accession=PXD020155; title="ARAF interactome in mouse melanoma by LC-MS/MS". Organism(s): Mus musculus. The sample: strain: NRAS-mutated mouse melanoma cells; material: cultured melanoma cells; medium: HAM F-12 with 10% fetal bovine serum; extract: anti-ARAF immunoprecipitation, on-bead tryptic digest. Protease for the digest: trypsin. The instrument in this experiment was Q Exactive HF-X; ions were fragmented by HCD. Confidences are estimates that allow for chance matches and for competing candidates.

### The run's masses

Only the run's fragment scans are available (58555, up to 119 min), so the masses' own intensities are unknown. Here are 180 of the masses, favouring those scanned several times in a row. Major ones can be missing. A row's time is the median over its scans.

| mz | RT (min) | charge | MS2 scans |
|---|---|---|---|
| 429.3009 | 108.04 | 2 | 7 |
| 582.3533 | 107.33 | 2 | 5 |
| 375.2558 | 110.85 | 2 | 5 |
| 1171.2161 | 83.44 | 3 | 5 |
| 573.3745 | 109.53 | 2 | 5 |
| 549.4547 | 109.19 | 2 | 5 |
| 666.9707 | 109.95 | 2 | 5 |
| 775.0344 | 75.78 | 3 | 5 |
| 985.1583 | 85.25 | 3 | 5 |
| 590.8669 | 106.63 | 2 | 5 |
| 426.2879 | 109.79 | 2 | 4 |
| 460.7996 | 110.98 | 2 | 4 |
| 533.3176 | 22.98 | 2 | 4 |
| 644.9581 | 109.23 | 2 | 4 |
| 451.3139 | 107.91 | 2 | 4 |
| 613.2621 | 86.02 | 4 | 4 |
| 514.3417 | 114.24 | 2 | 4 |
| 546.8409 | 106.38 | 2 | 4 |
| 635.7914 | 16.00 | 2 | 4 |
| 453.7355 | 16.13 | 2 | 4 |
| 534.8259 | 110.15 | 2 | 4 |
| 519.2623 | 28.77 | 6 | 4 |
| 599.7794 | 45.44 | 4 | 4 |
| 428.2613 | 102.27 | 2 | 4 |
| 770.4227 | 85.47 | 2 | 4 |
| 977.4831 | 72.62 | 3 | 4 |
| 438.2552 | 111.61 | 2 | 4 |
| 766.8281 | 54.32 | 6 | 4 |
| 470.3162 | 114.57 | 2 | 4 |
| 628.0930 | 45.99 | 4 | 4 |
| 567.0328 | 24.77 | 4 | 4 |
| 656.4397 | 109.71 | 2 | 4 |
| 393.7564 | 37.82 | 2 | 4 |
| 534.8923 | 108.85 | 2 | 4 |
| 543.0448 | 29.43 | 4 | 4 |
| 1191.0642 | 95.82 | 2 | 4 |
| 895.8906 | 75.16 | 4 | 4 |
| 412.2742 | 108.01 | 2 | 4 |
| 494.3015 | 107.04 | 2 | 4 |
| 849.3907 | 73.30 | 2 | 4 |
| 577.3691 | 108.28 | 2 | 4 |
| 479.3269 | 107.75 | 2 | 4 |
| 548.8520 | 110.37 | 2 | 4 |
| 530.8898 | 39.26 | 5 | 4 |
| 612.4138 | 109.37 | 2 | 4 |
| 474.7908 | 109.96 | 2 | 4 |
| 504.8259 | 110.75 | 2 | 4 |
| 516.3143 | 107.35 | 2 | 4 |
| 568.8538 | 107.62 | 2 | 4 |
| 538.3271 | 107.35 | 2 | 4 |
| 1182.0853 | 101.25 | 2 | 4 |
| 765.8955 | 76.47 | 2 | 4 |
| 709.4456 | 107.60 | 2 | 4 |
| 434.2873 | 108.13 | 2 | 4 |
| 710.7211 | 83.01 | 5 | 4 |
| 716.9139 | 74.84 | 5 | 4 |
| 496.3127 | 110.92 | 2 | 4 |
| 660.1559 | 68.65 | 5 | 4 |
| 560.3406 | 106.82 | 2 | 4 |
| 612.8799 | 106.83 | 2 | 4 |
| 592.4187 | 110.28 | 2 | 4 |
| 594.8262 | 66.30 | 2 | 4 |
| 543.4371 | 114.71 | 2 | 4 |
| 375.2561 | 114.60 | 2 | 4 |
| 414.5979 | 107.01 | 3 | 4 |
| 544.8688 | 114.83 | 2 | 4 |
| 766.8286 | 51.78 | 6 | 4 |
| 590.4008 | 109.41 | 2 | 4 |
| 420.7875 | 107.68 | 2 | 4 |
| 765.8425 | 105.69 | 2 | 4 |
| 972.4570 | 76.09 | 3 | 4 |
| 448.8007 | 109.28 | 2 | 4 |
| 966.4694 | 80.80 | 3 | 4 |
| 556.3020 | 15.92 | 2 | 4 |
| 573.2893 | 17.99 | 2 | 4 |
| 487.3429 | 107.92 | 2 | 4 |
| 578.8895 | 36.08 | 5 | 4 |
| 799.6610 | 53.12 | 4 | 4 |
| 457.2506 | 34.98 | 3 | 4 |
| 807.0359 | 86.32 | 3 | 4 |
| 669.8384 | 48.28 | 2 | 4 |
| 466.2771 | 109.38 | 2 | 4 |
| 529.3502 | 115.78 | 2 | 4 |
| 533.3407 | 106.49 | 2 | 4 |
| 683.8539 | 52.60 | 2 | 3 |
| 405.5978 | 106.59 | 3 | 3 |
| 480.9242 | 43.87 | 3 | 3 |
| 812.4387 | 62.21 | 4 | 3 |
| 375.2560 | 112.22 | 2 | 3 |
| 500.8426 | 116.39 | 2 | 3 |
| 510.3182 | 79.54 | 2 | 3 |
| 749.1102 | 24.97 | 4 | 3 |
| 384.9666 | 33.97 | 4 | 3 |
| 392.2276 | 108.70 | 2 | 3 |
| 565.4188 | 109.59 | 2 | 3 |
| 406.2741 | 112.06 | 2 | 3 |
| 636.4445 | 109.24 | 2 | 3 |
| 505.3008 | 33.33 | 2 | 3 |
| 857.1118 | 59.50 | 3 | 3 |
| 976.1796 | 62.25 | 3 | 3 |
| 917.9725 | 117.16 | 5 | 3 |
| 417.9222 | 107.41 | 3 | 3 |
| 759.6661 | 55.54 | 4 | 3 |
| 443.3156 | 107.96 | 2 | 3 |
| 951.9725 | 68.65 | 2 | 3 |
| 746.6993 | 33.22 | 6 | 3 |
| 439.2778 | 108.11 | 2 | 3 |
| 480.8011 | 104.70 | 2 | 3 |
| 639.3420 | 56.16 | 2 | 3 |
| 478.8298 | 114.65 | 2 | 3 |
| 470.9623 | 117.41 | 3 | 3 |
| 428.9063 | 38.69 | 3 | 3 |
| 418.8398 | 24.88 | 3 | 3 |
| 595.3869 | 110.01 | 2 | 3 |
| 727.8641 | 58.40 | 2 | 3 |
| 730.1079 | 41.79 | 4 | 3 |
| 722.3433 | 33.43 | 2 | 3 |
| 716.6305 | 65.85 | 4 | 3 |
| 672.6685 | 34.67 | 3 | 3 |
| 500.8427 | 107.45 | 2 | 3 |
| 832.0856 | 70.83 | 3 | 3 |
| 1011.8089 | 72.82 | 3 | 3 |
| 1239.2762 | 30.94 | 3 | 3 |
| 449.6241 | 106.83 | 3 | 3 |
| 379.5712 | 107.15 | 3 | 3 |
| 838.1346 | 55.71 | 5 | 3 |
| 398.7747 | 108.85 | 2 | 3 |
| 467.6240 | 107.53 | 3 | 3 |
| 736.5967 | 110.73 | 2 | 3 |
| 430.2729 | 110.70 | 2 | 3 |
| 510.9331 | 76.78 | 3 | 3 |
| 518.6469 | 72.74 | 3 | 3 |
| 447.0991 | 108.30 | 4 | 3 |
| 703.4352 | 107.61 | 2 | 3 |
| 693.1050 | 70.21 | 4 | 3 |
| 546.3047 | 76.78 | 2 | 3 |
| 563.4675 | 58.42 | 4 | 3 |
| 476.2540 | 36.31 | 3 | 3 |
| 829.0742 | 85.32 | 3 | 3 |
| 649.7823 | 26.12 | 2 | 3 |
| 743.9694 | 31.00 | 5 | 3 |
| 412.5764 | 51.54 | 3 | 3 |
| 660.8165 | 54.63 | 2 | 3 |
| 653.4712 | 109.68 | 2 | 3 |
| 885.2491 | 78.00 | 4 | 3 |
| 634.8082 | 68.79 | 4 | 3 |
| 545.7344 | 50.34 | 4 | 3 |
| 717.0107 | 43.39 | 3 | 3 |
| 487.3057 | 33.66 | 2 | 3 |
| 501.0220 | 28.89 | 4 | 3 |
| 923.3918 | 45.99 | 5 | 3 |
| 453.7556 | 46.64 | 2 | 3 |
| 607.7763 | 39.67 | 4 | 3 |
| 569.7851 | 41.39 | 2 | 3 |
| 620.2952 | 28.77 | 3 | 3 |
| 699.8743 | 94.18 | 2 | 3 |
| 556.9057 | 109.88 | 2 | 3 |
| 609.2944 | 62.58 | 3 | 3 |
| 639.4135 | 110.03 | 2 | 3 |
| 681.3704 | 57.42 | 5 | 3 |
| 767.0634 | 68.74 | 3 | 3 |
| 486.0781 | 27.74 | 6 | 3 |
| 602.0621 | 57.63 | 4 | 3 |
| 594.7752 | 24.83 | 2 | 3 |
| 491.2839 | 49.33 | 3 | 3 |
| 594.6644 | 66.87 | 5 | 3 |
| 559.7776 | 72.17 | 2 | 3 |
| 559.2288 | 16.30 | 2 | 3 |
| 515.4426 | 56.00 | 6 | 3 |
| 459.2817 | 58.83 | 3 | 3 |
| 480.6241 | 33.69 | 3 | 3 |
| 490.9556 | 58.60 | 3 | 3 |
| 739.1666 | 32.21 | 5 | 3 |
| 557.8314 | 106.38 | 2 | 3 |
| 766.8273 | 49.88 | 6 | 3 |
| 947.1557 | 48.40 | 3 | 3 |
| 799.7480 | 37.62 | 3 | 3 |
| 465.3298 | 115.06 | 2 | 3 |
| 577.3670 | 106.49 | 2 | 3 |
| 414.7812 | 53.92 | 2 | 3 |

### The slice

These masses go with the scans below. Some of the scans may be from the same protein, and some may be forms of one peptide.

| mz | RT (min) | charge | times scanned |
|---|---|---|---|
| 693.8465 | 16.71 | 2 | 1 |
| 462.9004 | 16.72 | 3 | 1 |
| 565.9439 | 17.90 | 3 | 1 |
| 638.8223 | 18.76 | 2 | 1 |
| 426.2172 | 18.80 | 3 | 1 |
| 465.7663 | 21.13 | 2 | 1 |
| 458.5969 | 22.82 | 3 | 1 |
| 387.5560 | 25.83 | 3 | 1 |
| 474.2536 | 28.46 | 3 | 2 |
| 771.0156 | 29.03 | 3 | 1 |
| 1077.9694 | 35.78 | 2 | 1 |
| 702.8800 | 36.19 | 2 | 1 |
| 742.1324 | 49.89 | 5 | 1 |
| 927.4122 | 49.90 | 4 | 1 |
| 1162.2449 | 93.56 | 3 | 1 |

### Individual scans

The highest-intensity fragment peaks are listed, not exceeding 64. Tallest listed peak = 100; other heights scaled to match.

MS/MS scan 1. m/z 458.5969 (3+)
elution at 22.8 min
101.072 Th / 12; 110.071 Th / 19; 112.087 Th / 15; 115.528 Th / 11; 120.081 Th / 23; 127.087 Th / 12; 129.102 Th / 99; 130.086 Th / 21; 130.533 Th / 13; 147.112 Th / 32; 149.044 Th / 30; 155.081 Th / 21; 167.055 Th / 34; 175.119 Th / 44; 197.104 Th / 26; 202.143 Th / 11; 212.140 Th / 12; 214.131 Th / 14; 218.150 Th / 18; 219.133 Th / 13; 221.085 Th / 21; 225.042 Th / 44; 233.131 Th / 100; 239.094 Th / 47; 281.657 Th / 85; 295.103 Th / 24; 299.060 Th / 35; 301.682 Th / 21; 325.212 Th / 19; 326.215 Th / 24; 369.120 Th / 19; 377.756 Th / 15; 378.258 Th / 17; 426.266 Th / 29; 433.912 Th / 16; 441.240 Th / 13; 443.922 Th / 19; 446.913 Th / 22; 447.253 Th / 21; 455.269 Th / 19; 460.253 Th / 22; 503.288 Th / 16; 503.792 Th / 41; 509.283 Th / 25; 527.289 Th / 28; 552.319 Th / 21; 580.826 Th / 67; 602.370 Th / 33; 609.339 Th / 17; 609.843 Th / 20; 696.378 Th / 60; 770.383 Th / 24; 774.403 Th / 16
Explained peaks: y1 +R 175.119 | y4 +PTS 460.253 | y8(2+) 455.269 | y9(2+) +P 503.792 | y10(2+) +P 552.319 | y11(2+) +G 580.826 | b2 +GR 214.131 | b5(2+) +GPP 233.131 | b6(2+) +P 281.657 | y6-17 696.378 | b2-17 197.104 | Imm-R-17 112.087
Peptide call: GRGPPPVPRPTSR - 99%
Source protein: FMR1 autosomal homolog 2 (Fxr2, A0A991EKZ2)

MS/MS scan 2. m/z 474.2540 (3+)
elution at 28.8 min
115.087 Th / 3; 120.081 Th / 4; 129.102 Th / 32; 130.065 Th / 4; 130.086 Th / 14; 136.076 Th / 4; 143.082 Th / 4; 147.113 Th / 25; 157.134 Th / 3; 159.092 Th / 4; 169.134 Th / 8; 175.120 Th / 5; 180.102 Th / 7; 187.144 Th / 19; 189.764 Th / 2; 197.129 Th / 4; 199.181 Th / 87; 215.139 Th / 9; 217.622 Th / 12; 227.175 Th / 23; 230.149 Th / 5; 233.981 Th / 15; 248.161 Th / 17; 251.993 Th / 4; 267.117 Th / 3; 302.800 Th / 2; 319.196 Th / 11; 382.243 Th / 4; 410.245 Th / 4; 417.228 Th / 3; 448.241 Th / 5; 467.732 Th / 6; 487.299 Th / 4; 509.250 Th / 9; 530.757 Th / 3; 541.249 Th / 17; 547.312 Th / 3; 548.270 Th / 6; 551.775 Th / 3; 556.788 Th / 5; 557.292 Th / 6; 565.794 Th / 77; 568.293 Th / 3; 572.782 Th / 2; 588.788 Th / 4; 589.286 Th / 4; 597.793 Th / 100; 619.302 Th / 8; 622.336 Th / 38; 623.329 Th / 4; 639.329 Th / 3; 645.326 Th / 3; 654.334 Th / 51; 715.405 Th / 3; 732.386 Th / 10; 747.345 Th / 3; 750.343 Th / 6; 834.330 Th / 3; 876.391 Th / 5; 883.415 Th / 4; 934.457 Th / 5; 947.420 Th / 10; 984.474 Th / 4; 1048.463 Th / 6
Explained peaks: y1 +K 147.113 | y2 +T 248.161 | y3 +A 319.196 | y4 +E 448.241 | y8 934.457 | y8(2+) 467.732 | y9(2+) +M[+15.9949] 541.249 | y10(2+) +L 597.793 | y11(2+) +L 654.334 | b2 +LL 227.175 | b4 +LM[+15.9949] 487.299 | b9(2+) 551.775 | y1-18 129.102 | y1-17 130.086 | y2-18 230.149 | y9-64(2+) 509.250 | y10-64(2+) 565.794 | y10-18(2+) 588.788 | y10-17(2+) 589.286 | y11-64(2+) 622.336 | y11-18(2+) 645.326 | a2 199.181
Peptide call: LLLM[+15.9949]SRNEEATK - 99%
Source protein: FMR1 autosomal homolog 2 (Fxr2, A0A991EKZ2)

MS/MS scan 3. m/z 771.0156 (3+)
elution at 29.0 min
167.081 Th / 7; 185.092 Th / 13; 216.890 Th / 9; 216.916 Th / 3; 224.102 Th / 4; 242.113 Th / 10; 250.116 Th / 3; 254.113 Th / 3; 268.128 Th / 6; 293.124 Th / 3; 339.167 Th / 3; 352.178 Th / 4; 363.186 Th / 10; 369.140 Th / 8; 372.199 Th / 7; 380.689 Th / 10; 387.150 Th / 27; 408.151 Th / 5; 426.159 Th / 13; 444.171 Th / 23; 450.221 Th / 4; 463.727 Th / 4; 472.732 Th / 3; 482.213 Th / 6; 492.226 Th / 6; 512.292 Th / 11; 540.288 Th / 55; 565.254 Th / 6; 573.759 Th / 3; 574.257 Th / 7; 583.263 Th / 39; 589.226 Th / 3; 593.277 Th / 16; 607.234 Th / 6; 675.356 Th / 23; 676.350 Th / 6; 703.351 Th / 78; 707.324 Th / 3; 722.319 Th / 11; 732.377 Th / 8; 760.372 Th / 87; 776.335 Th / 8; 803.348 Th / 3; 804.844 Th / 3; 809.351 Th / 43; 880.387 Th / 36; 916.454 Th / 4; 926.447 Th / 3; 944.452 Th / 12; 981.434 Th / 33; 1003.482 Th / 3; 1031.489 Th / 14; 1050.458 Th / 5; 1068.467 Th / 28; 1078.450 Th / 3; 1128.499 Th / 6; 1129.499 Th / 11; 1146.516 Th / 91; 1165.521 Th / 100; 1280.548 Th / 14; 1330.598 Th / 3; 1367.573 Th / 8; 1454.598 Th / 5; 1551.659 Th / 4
Explained peaks: y3 +SEK 363.186 | y4 +E 492.226 | y5 +T 593.277 | y6 +E 722.319 | y7 +S 809.351 | y8 +A 880.387 | y9 +T 981.434 | y10 +S 1068.467 | y11 +P 1165.521 | y11(2+) 583.263 | y12 +D 1280.548 | y13 +S 1367.573 | y14 +S 1454.598 | y15 +P 1551.659 | y15(2+) 776.335 | y16(2+) +G 804.844 | b4 372.199 | b6 +PA 540.288 | b7 +Y 703.351 | b7(2+) 352.178 | b8 +G 760.372 | b8(2+) 380.689 | b10 +PS 944.452 | b10(2+) 472.732 | b11 +S 1031.489 | b12 +D 1146.516 | b12(2+) 573.759 | b14 +PS 1330.598 | y9-18(2+) 482.213 | y10-18 1050.458 | y11-18(2+) 574.257 | b10-18 926.447 | b10-18(2+) 463.727 | b12-18 1128.499 | b15-18(2+) 707.324 | a6 512.292 | a7 675.356 | a8 732.377 | int. PS-18 167.081 | int. PS 185.092 | int. GPS-18 224.102 | int. GPS 242.113 | int. PSSD 387.150
Peptide call: RTGGPAYGPSSDPSTASETESEK - 99%
Source protein: FMR1 autosomal homolog 2 (Fxr2, A0A991EKZ2)

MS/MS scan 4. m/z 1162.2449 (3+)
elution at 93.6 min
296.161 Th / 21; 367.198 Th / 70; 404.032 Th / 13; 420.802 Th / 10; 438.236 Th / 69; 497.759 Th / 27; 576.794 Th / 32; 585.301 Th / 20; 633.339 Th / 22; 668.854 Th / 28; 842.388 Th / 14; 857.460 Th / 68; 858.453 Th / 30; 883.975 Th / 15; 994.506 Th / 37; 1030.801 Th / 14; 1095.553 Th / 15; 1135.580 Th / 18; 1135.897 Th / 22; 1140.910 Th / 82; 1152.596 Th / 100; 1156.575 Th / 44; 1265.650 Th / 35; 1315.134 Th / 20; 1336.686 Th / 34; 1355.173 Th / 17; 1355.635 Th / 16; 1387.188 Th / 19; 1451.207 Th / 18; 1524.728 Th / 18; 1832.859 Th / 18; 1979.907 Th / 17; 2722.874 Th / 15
Explained peaks: y8 857.460 | y9 +H 994.506 | y9(2+) 497.759 | y10 +T 1095.553 | y11 +G 1152.596 | y11(2+) 576.794 | y12 +I 1265.650 | y12(2+) 633.339 | y13 +A 1336.686 | y13(2+) 668.854 | y17(2+) 883.975 | b3 +[-17.0265]-QLA 296.161 | b4 +A 367.198 | b5 +A 438.236 | b6 +F 585.301 | b8 +QE 842.388 | y11-17 1135.580 | precursor-64(3+) 1140.910 | precursor-17(3+) 1156.575
Peptide call: [-17.0265]-QLAAAFQEEFTVREDLM[+15.9949]GLAIGTHGANIQQAR - 90%
Source protein: FMR1 autosomal homolog 2 (Fxr2, A0A991EKZ2)

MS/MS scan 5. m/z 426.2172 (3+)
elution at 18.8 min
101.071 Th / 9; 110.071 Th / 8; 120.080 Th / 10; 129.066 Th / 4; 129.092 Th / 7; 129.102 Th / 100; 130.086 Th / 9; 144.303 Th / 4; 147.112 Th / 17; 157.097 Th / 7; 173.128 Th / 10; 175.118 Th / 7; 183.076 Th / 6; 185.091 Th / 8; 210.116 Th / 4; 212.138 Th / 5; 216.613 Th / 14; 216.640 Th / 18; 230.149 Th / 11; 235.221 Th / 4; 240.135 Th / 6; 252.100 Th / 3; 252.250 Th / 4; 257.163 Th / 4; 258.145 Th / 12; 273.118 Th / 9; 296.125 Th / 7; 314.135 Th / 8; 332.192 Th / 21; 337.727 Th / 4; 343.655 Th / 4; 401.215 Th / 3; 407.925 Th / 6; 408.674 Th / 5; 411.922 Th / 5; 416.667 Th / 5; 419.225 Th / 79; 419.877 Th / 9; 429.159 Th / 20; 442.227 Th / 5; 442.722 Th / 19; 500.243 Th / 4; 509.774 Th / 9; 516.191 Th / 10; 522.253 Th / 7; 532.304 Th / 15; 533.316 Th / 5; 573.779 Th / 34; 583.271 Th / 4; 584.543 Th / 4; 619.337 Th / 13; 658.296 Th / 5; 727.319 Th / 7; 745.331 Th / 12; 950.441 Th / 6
Explained peaks: y1 +K 147.112 | y3 +GQ 332.192 | y4 +S 419.225 | y4(2+) 210.116 | y5 +L 532.304 | y6 +S 619.337 | y9 +SED 950.441 | b2 +TK 230.149 | b6 658.296 | b7 +S 745.331 | y1-18 129.102 | y1-17 130.086 | y2-17 258.145 | y4-18 401.215 | b2-18 212.138 | b7-18 727.319 | int. SGQ 273.118 | int. PSE-18 296.125 | int. PSE 314.135 | int. PSED 429.159 | int. KPSE 442.227 | int. PSEDS 516.191 | Imm-Q 101.071
Peptide call: TKPSEDSLSGQK - 99%
Source protein: FMR1 autosomal homolog 2 (Fxr2, A0A991EKZ2)

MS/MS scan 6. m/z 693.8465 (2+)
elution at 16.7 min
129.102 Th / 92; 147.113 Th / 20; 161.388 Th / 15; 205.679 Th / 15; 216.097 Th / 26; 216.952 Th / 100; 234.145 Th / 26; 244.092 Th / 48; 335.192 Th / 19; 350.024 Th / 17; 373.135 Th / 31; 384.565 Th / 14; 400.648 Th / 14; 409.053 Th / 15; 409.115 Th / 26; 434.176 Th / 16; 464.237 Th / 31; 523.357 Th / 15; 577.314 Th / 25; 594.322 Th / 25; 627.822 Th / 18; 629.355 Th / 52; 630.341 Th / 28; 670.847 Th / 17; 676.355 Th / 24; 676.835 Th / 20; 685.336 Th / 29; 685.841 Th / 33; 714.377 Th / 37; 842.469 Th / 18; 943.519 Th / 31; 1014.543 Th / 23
Explained peaks: y1 +K 147.113 | y2 +S 234.145 | y3 +T 335.192 | y4 +E 464.237 | y5 +L 577.314 | y6 +H 714.377 | y7 +K 842.469 | y8 +T 943.519 | y9 +A 1014.543 | b2 +NE 244.092 | b3 +E 373.135 | y1-18 129.102 | y11-18(2+) 627.822 | a2 216.097 | precursor-17(2+) 685.336 | precursor-17(2+)+i 685.841
Peptide call: NEEATKHLETSK - 99%
Source protein: FMR1 autosomal homolog 2 (Fxr2, A0A991EKZ2)

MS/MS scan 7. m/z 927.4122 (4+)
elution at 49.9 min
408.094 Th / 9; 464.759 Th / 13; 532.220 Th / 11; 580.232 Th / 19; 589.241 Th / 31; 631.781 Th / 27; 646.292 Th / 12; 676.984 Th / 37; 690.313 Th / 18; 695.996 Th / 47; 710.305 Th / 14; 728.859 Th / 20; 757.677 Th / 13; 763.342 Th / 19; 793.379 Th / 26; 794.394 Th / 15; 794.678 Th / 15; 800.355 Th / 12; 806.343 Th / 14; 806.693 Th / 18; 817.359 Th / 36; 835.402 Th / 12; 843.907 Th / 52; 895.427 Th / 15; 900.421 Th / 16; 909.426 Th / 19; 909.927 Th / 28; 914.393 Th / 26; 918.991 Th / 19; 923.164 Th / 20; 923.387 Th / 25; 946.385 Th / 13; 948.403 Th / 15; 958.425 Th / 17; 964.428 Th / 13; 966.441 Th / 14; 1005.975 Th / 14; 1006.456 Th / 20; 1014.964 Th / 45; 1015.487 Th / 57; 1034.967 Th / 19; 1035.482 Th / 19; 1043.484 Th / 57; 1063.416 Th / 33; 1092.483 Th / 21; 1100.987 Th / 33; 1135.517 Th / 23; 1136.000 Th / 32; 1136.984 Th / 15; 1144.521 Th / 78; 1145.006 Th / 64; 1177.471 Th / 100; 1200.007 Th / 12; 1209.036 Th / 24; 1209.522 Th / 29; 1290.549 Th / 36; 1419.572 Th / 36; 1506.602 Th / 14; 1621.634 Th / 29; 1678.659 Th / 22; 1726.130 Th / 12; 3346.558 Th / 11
Explained peaks: y7(2+) 464.759 | y12(2+) 728.859 | y13(2+) +E 793.379 | y14(2+) +T 843.907 | y15(2+) +M 909.426 | y16(2+) +N 966.441 | y17(2+) +P 1014.964 | y17(3+) 676.984 | y18(2+) +G 1043.484 | y18(3+) 695.996 | y19(2+) +D 1100.987 | y20(2+) +S 1144.521 | y20(3+) 763.342 | y21(2+) +E 1209.036 | y21(3+) 806.343 | b7 817.359 | b8 +M 948.403 | b9 +D 1063.416 | b9(2+) 532.220 | b11 +GG 1177.471 | b11(2+) 589.241 | b12 +L 1290.549 | b13 +E 1419.572 | b13(2+) 710.305 | b14 +S 1506.602 | b15 +D 1621.634 | b16 +G 1678.659 | y14-17(2+) 835.402 | y15-18(2+) 900.421 | y17-18(2+) 1005.975 | y17-17(2+) 1006.456 | y18-17(2+) 1034.967 | y19-17(2+) 1092.483 | y20-18(2+) 1135.517 | y20-17(2+) 1136.000 | y21-18(2+) 1200.007 | b7-17 800.355 | b11-18(2+) 580.232 | precursor-17(4+) 923.164 | y15(2+)+i 909.927
Peptide call: TDEDRTVMDGGLESDGPNMTENGLEDESRPQRR - 90%
Source protein: FMR1 autosomal homolog 2 (Fxr2, A0A991EKZ2)

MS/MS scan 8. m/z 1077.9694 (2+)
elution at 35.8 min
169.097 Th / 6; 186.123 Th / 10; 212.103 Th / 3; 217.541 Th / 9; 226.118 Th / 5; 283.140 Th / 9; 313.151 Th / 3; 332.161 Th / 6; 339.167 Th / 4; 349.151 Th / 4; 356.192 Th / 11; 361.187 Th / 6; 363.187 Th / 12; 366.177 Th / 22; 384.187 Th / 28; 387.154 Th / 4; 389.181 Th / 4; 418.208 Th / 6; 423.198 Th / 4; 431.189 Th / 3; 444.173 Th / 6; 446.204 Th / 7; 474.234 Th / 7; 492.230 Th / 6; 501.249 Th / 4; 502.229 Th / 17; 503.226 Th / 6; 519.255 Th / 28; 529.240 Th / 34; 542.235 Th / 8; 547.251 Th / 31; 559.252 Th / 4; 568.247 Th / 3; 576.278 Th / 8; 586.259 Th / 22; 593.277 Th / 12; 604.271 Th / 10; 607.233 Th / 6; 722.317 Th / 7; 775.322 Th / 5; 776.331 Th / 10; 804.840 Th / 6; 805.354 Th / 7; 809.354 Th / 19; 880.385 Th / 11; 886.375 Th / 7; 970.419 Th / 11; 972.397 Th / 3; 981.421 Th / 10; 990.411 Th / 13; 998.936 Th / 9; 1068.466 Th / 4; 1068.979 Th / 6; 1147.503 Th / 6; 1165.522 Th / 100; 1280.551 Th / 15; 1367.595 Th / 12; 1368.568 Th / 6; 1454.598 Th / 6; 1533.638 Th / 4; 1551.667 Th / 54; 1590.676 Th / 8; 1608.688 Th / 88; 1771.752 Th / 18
Compared with scan 3, the neutral mass is about 156.10 Da lighter. Shared peaks include scan 3's y10, y11, y12, y13, y14, y15, y15(2+) and y16(2+). Shifted by that mass: that scan's b6 to 384.187 (b5 here), b7 to 547.251 (b6 here), b8 to 604.271 (b7 here), b12 to 990.411 (b11 here).
Explained peaks: y3 +SEK 363.187 | y4 +E 492.230 | y5 +T 593.277 | y6 +E 722.317 | y7 +S 809.354 | y8 +A 880.385 | y9 +T 981.421 | y10 +S 1068.466 | y11 +P 1165.522 | y12 +D 1280.551 | y13 +S 1367.595 | y14 +S 1454.598 | y15 +P 1551.667 | y15(2+) 776.331 | y16 +G 1608.688 | y16(2+) 804.840 | y17 +Y 1771.752 | y17(2+) 886.375 | y19(2+) +PA 970.419 | y20(2+) +G 998.936 | b4 313.151 | b5 +A 384.187 | b6 +Y 547.251 | b7 +G 604.271 | b11 990.411 | y11-18 1147.503 | y15-18 1533.638 | y16-18 1590.676 | b5-18 366.177 | b6-18 529.240 | b7-18 586.259 | b11-18 972.397 | a5 356.192 | a6 519.255 | a7 576.278 | precursor-18(2+) 1068.979 | int. PA 169.097 | int. GGP 212.103 | int. GPA 226.118 | int. GGPA 283.140 | int. PAY 332.161 | int. GPAY 389.181
Peptide call: TGGPAYGPSSDPSTASETESEK - 99%
Source protein: FMR1 autosomal homolog 2 (Fxr2, A0A991EKZ2)

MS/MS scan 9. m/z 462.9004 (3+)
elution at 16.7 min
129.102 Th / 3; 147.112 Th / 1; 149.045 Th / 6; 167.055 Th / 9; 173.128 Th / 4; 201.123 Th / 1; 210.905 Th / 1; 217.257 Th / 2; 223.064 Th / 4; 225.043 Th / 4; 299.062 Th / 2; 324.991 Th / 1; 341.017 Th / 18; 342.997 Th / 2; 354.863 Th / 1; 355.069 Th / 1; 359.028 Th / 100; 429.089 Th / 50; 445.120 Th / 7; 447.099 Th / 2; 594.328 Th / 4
Explained peaks: y1 +K 147.112 | y1-18 129.102
Peptide call: NEEATKHLETSK - 60%
Source protein: FMR1 autosomal homolog 2 (Fxr2, A0A991EKZ2), if the peptide is right

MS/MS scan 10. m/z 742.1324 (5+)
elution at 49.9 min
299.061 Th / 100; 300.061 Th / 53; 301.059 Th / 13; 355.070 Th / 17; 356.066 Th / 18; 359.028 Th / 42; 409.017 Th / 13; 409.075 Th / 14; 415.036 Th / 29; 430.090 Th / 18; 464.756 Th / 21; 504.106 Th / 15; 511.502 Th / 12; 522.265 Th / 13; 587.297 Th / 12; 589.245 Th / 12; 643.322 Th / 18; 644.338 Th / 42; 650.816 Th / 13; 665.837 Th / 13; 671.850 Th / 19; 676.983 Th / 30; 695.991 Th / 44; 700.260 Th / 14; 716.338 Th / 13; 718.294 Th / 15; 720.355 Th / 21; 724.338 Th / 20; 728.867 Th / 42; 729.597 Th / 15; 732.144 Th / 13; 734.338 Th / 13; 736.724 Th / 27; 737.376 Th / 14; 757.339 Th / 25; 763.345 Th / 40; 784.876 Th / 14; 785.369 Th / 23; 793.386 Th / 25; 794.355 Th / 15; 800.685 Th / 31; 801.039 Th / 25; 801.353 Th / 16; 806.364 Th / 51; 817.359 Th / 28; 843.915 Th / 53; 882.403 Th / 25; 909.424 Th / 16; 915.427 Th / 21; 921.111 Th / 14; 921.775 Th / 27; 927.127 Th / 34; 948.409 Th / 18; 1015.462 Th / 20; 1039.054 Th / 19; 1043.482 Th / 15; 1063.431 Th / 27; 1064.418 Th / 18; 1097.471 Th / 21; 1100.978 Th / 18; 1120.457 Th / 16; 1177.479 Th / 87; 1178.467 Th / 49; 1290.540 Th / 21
Same neutral mass as scan 7, at another charge and at about the same time. Shared peaks include that scan's y12(2+), y13(2+), y14(2+), y15(2+), y17(3+), y18(2+), y18(3+) and y20(3+).
Explained peaks: y7(2+) 464.756 | y8(2+) +D 522.265 | y10(2+) +LE 643.322 | y11(2+) +G 671.850 | y12(2+) +N 728.867 | y13(2+) +E 793.386 | y14(2+) +T 843.915 | y15(2+) +M 909.424 | y17(3+) +PN 676.983 | y18(2+) +G 1043.482 | y18(3+) 695.991 | y19(3+) +D 734.338 | y20(3+) +S 763.345 | y21(3+) +E 806.364 | b6 718.294 | b7 +V 817.359 | b8 +M 948.409 | b9 +D 1063.431 | b10 +G 1120.457 | b11 +G 1177.479 | b11(2+) 589.245 | b12 +L 1290.540 | y12-17(2+) 720.355 | y13-17(2+) 784.876
Peptide call: TDEDRTVMDGGLESDGPNMTENGLEDESRPQRR - 99%
Source protein: FMR1 autosomal homolog 2 (Fxr2, A0A991EKZ2)

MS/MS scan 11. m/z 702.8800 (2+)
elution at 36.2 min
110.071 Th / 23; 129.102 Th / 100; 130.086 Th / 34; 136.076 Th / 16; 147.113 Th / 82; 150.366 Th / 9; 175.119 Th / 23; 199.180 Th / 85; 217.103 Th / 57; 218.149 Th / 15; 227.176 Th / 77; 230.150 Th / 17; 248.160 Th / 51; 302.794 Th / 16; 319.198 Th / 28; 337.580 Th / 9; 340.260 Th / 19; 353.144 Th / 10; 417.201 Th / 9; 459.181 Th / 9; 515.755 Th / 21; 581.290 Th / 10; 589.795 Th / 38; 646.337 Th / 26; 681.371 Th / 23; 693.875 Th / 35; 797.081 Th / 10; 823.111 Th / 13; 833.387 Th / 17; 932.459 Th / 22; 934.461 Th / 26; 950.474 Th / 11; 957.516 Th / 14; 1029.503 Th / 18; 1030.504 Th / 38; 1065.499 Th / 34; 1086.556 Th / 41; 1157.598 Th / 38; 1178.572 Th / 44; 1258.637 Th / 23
Relative to scan 2, this peptide measures about 15.99 Da lighter. Shared peaks include scan 2's b2, y1, y2, y3 and y8. Shifted by that mass, divided by the ion's charge: scan 2's y10(2+) to 589.795, y11(2+) to 646.337.
Explained peaks: y1 +K 147.113 | y2 +T 248.160 | y3 +A 319.198 | y8 934.461 | y9 +M 1065.499 | y10 +L 1178.572 | y10(2+) 589.795 | y11(2+) +L 646.337 | b2 +LL 227.176 | b3 +L 340.260 | b8 957.516 | b9 +E 1086.556 | b10 +A 1157.598 | b11 +T 1258.637 | y1-18 129.102 | y1-17 130.086 | y2-18 230.150 | a2 199.180 | precursor-18(2+) 693.875
Peptide call: LLLMSRNEEATK - 99%
Source protein: FMR1 autosomal homolog 2 (Fxr2, A0A991EKZ2)

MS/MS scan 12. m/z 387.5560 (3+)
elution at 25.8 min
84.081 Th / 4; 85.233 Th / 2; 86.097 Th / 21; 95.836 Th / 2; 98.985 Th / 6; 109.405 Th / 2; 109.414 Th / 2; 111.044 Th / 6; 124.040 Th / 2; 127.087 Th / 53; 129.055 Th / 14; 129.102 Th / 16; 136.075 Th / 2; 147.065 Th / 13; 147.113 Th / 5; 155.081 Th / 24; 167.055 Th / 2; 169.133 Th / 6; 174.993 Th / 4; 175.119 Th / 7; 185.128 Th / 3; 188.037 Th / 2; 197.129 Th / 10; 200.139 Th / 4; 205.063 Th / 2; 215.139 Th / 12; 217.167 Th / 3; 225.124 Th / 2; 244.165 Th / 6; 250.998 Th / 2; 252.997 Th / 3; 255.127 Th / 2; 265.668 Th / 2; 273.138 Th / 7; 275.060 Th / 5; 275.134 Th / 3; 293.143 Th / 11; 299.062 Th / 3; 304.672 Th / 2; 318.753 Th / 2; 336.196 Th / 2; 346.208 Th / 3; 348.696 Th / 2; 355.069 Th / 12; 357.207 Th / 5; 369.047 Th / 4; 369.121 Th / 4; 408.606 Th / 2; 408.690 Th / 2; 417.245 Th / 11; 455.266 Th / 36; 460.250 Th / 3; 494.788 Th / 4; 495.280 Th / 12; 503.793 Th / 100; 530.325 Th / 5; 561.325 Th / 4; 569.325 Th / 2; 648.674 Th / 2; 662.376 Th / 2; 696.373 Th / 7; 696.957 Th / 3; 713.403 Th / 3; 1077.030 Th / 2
Relative to scan 1, the neutral mass is about 213.12 Da lighter. The peaks in common include that scan's y1, y4, y8(2+) and y9(2+).
Explained peaks: y1 +R 175.119 | y4 +PTS 460.250 | y6 +PR 713.403 | y6(2+) 357.207 | y8(2+) +PV 455.266 | y9(2+) +P 503.793 | y9(3+) 336.196 | b2 +GP 155.081 | y6-17 696.373 | y6-17(2+) 348.696 | y9-18(2+) 494.788 | y9-17(2+) 495.280 | a2 127.087 | int. PV-28 169.133 | int. PV 197.129
Peptide call: GPPPVPRPTSR - 99%
Source protein: FMR1 autosomal homolog 2 (Fxr2, A0A991EKZ2)

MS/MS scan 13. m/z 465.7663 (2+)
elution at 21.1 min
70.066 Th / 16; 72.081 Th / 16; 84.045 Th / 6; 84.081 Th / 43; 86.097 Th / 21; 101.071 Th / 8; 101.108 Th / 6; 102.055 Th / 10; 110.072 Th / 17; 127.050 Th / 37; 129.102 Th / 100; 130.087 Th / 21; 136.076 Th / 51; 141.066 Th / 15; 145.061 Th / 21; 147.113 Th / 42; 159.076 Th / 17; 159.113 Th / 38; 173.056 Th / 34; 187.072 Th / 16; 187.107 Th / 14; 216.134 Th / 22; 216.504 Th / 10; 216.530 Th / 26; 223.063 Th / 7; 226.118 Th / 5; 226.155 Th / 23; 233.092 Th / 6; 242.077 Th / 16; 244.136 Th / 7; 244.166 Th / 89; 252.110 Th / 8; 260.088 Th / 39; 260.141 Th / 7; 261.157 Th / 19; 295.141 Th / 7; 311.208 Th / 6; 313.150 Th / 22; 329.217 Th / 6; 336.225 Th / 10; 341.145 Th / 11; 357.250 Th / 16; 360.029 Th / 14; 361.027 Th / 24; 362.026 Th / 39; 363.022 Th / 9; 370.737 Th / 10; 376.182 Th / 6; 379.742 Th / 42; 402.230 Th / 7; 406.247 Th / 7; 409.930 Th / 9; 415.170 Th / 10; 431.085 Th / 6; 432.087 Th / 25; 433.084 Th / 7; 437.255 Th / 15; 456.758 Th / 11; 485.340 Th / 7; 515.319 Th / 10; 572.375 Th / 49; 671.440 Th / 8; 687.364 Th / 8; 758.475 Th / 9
Explained peaks: y1 +K 147.113 | y2 +P 244.166 | y3 +L 357.250 | y4 +K 485.340 | y5 +S 572.375 | y6 +V 671.440 | y6(2+) 336.225 | y7 +S 758.475 | y7(2+) 379.742 | y8(2+) +D 437.255 | b2 +GD 173.056 | b3 +S 260.088 | b7 687.364 | y1-18 129.102 | y1-17 130.087 | y2-18 226.155 | y7-18(2+) 370.737 | b3-18 242.077 | b4-18 341.145 | a2 145.061 | precursor-18(2+) 456.758 | int. SV-28 159.113 | int. SV 187.107 | int. SK 216.134 | int. SKL-18 311.208 | int. SKL 329.217 | Imm-P 70.066 | Imm-V 72.081 | Imm-K-17 84.081 | Imm-L/I 86.097 | Imm-K 101.108
Peptide call: GDSVSKLPK - 99%
Source protein: FMR1 autosomal homolog 2 (Fxr2, A0A991EKZ2)

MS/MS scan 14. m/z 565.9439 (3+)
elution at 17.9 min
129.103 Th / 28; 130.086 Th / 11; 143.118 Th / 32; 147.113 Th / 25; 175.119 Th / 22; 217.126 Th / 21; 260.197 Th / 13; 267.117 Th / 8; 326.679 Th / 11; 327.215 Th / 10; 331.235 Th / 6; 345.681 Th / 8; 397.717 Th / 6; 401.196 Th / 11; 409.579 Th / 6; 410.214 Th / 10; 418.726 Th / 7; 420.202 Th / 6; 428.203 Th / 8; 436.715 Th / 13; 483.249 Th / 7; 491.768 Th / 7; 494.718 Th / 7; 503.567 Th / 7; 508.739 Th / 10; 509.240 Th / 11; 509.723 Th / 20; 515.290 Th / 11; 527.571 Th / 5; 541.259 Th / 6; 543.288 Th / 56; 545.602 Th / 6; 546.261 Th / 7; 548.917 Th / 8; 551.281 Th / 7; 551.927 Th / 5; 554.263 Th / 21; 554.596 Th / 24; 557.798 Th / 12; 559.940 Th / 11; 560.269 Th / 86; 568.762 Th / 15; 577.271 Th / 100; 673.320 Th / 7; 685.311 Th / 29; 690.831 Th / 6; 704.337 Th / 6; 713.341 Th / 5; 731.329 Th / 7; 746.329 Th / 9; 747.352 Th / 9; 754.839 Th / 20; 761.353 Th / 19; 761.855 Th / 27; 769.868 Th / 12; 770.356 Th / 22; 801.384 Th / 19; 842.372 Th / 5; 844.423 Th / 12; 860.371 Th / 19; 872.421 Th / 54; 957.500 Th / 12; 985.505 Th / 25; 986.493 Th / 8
Explained peaks: none
Peptide call: unidentified

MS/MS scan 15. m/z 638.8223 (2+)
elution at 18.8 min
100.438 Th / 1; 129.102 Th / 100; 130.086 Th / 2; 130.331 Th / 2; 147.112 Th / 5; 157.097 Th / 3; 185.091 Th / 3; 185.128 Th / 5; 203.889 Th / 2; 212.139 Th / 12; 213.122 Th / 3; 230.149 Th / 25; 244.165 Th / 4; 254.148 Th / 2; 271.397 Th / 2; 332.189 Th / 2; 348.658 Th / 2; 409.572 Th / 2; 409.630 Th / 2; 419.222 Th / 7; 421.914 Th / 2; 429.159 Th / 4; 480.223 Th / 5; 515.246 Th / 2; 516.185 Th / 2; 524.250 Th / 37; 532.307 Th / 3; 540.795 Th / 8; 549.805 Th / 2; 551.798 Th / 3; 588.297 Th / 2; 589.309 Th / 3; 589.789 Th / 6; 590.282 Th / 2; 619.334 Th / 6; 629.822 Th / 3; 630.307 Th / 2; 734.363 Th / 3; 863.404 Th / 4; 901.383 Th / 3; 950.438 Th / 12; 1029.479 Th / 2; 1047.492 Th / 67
The same neutral mass as scan 5, at another charge and at about the same time. Recurring here: that scan's b2, y1, y3, y4, y5, y6 and y9.
Explained peaks: y1 +K 147.112 | y3 +GQ 332.189 | y4 +S 419.222 | y5 +L 532.307 | y6 +S 619.334 | y7 +D 734.363 | y8 +E 863.404 | y9 +S 950.438 | y10 +P 1047.492 | y10(2+) 524.250 | y11(2+) +K 588.297 | b2 +TK 230.149 | y1-18 129.102 | y1-17 130.086 | y10-18 1029.479 | y10-18(2+) 515.246 | b2-18 212.139 | b2-17 213.122 | precursor-18(2+) 629.822 | precursor-17(2+) 630.307 | int. PS-28 157.097 | int. PS 185.091 | int. PSED 429.159
Peptide call: TKPSEDSLSGQK - 99%
Source protein: FMR1 autosomal homolog 2 (Fxr2, A0A991EKZ2)

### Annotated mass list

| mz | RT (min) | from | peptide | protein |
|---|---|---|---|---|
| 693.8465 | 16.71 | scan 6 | NEEATKHLETSK | Fxr2 |
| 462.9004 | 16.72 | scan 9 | NEEATKHLETSK (uncertain) | Fxr2, if the peptide is right |
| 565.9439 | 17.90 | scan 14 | unassigned | - |
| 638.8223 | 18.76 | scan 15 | TKPSEDSLSGQK | Fxr2 |
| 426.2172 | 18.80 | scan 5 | TKPSEDSLSGQK | Fxr2 |
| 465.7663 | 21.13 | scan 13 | GDSVSKLPK | Fxr2 |
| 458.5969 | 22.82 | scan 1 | GRGPPPVPRPTSR | Fxr2 |
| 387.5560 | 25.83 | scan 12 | GPPPVPRPTSR | Fxr2 |
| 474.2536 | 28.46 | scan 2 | LLLM[+15.9949]SRNEEATK | Fxr2 |
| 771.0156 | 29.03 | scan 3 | RTGGPAYGPSSDPSTASETESEK | Fxr2 |
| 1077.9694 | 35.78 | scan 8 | TGGPAYGPSSDPSTASETESEK | Fxr2 |
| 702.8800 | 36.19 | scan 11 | LLLMSRNEEATK | Fxr2 |
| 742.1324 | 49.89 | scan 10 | TDEDRTVMDGGLESDGPNMTENGLEDESRPQRR | Fxr2 |
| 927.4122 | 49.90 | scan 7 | TDEDRTVMDGGLESDGPNMTENGLEDESRPQRR | Fxr2 |
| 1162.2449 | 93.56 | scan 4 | [-17.0265]-QLAAAFQEEFTVREDLM[+15.9949]GLAIGTHGANIQQAR | Fxr2 |

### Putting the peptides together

- Scans 1, 2, 3, 4, 5, 6, 7, 8, 10, 11, 12, 13 and 15: 10 peptides of FMR1 autosomal homolog 2 (Fxr2, A0A991EKZ2). These scans cover residues 281-330, 514-536, 566-578, 630-662 and 707-727 of its 749 residues. Scan 9 may belong here too.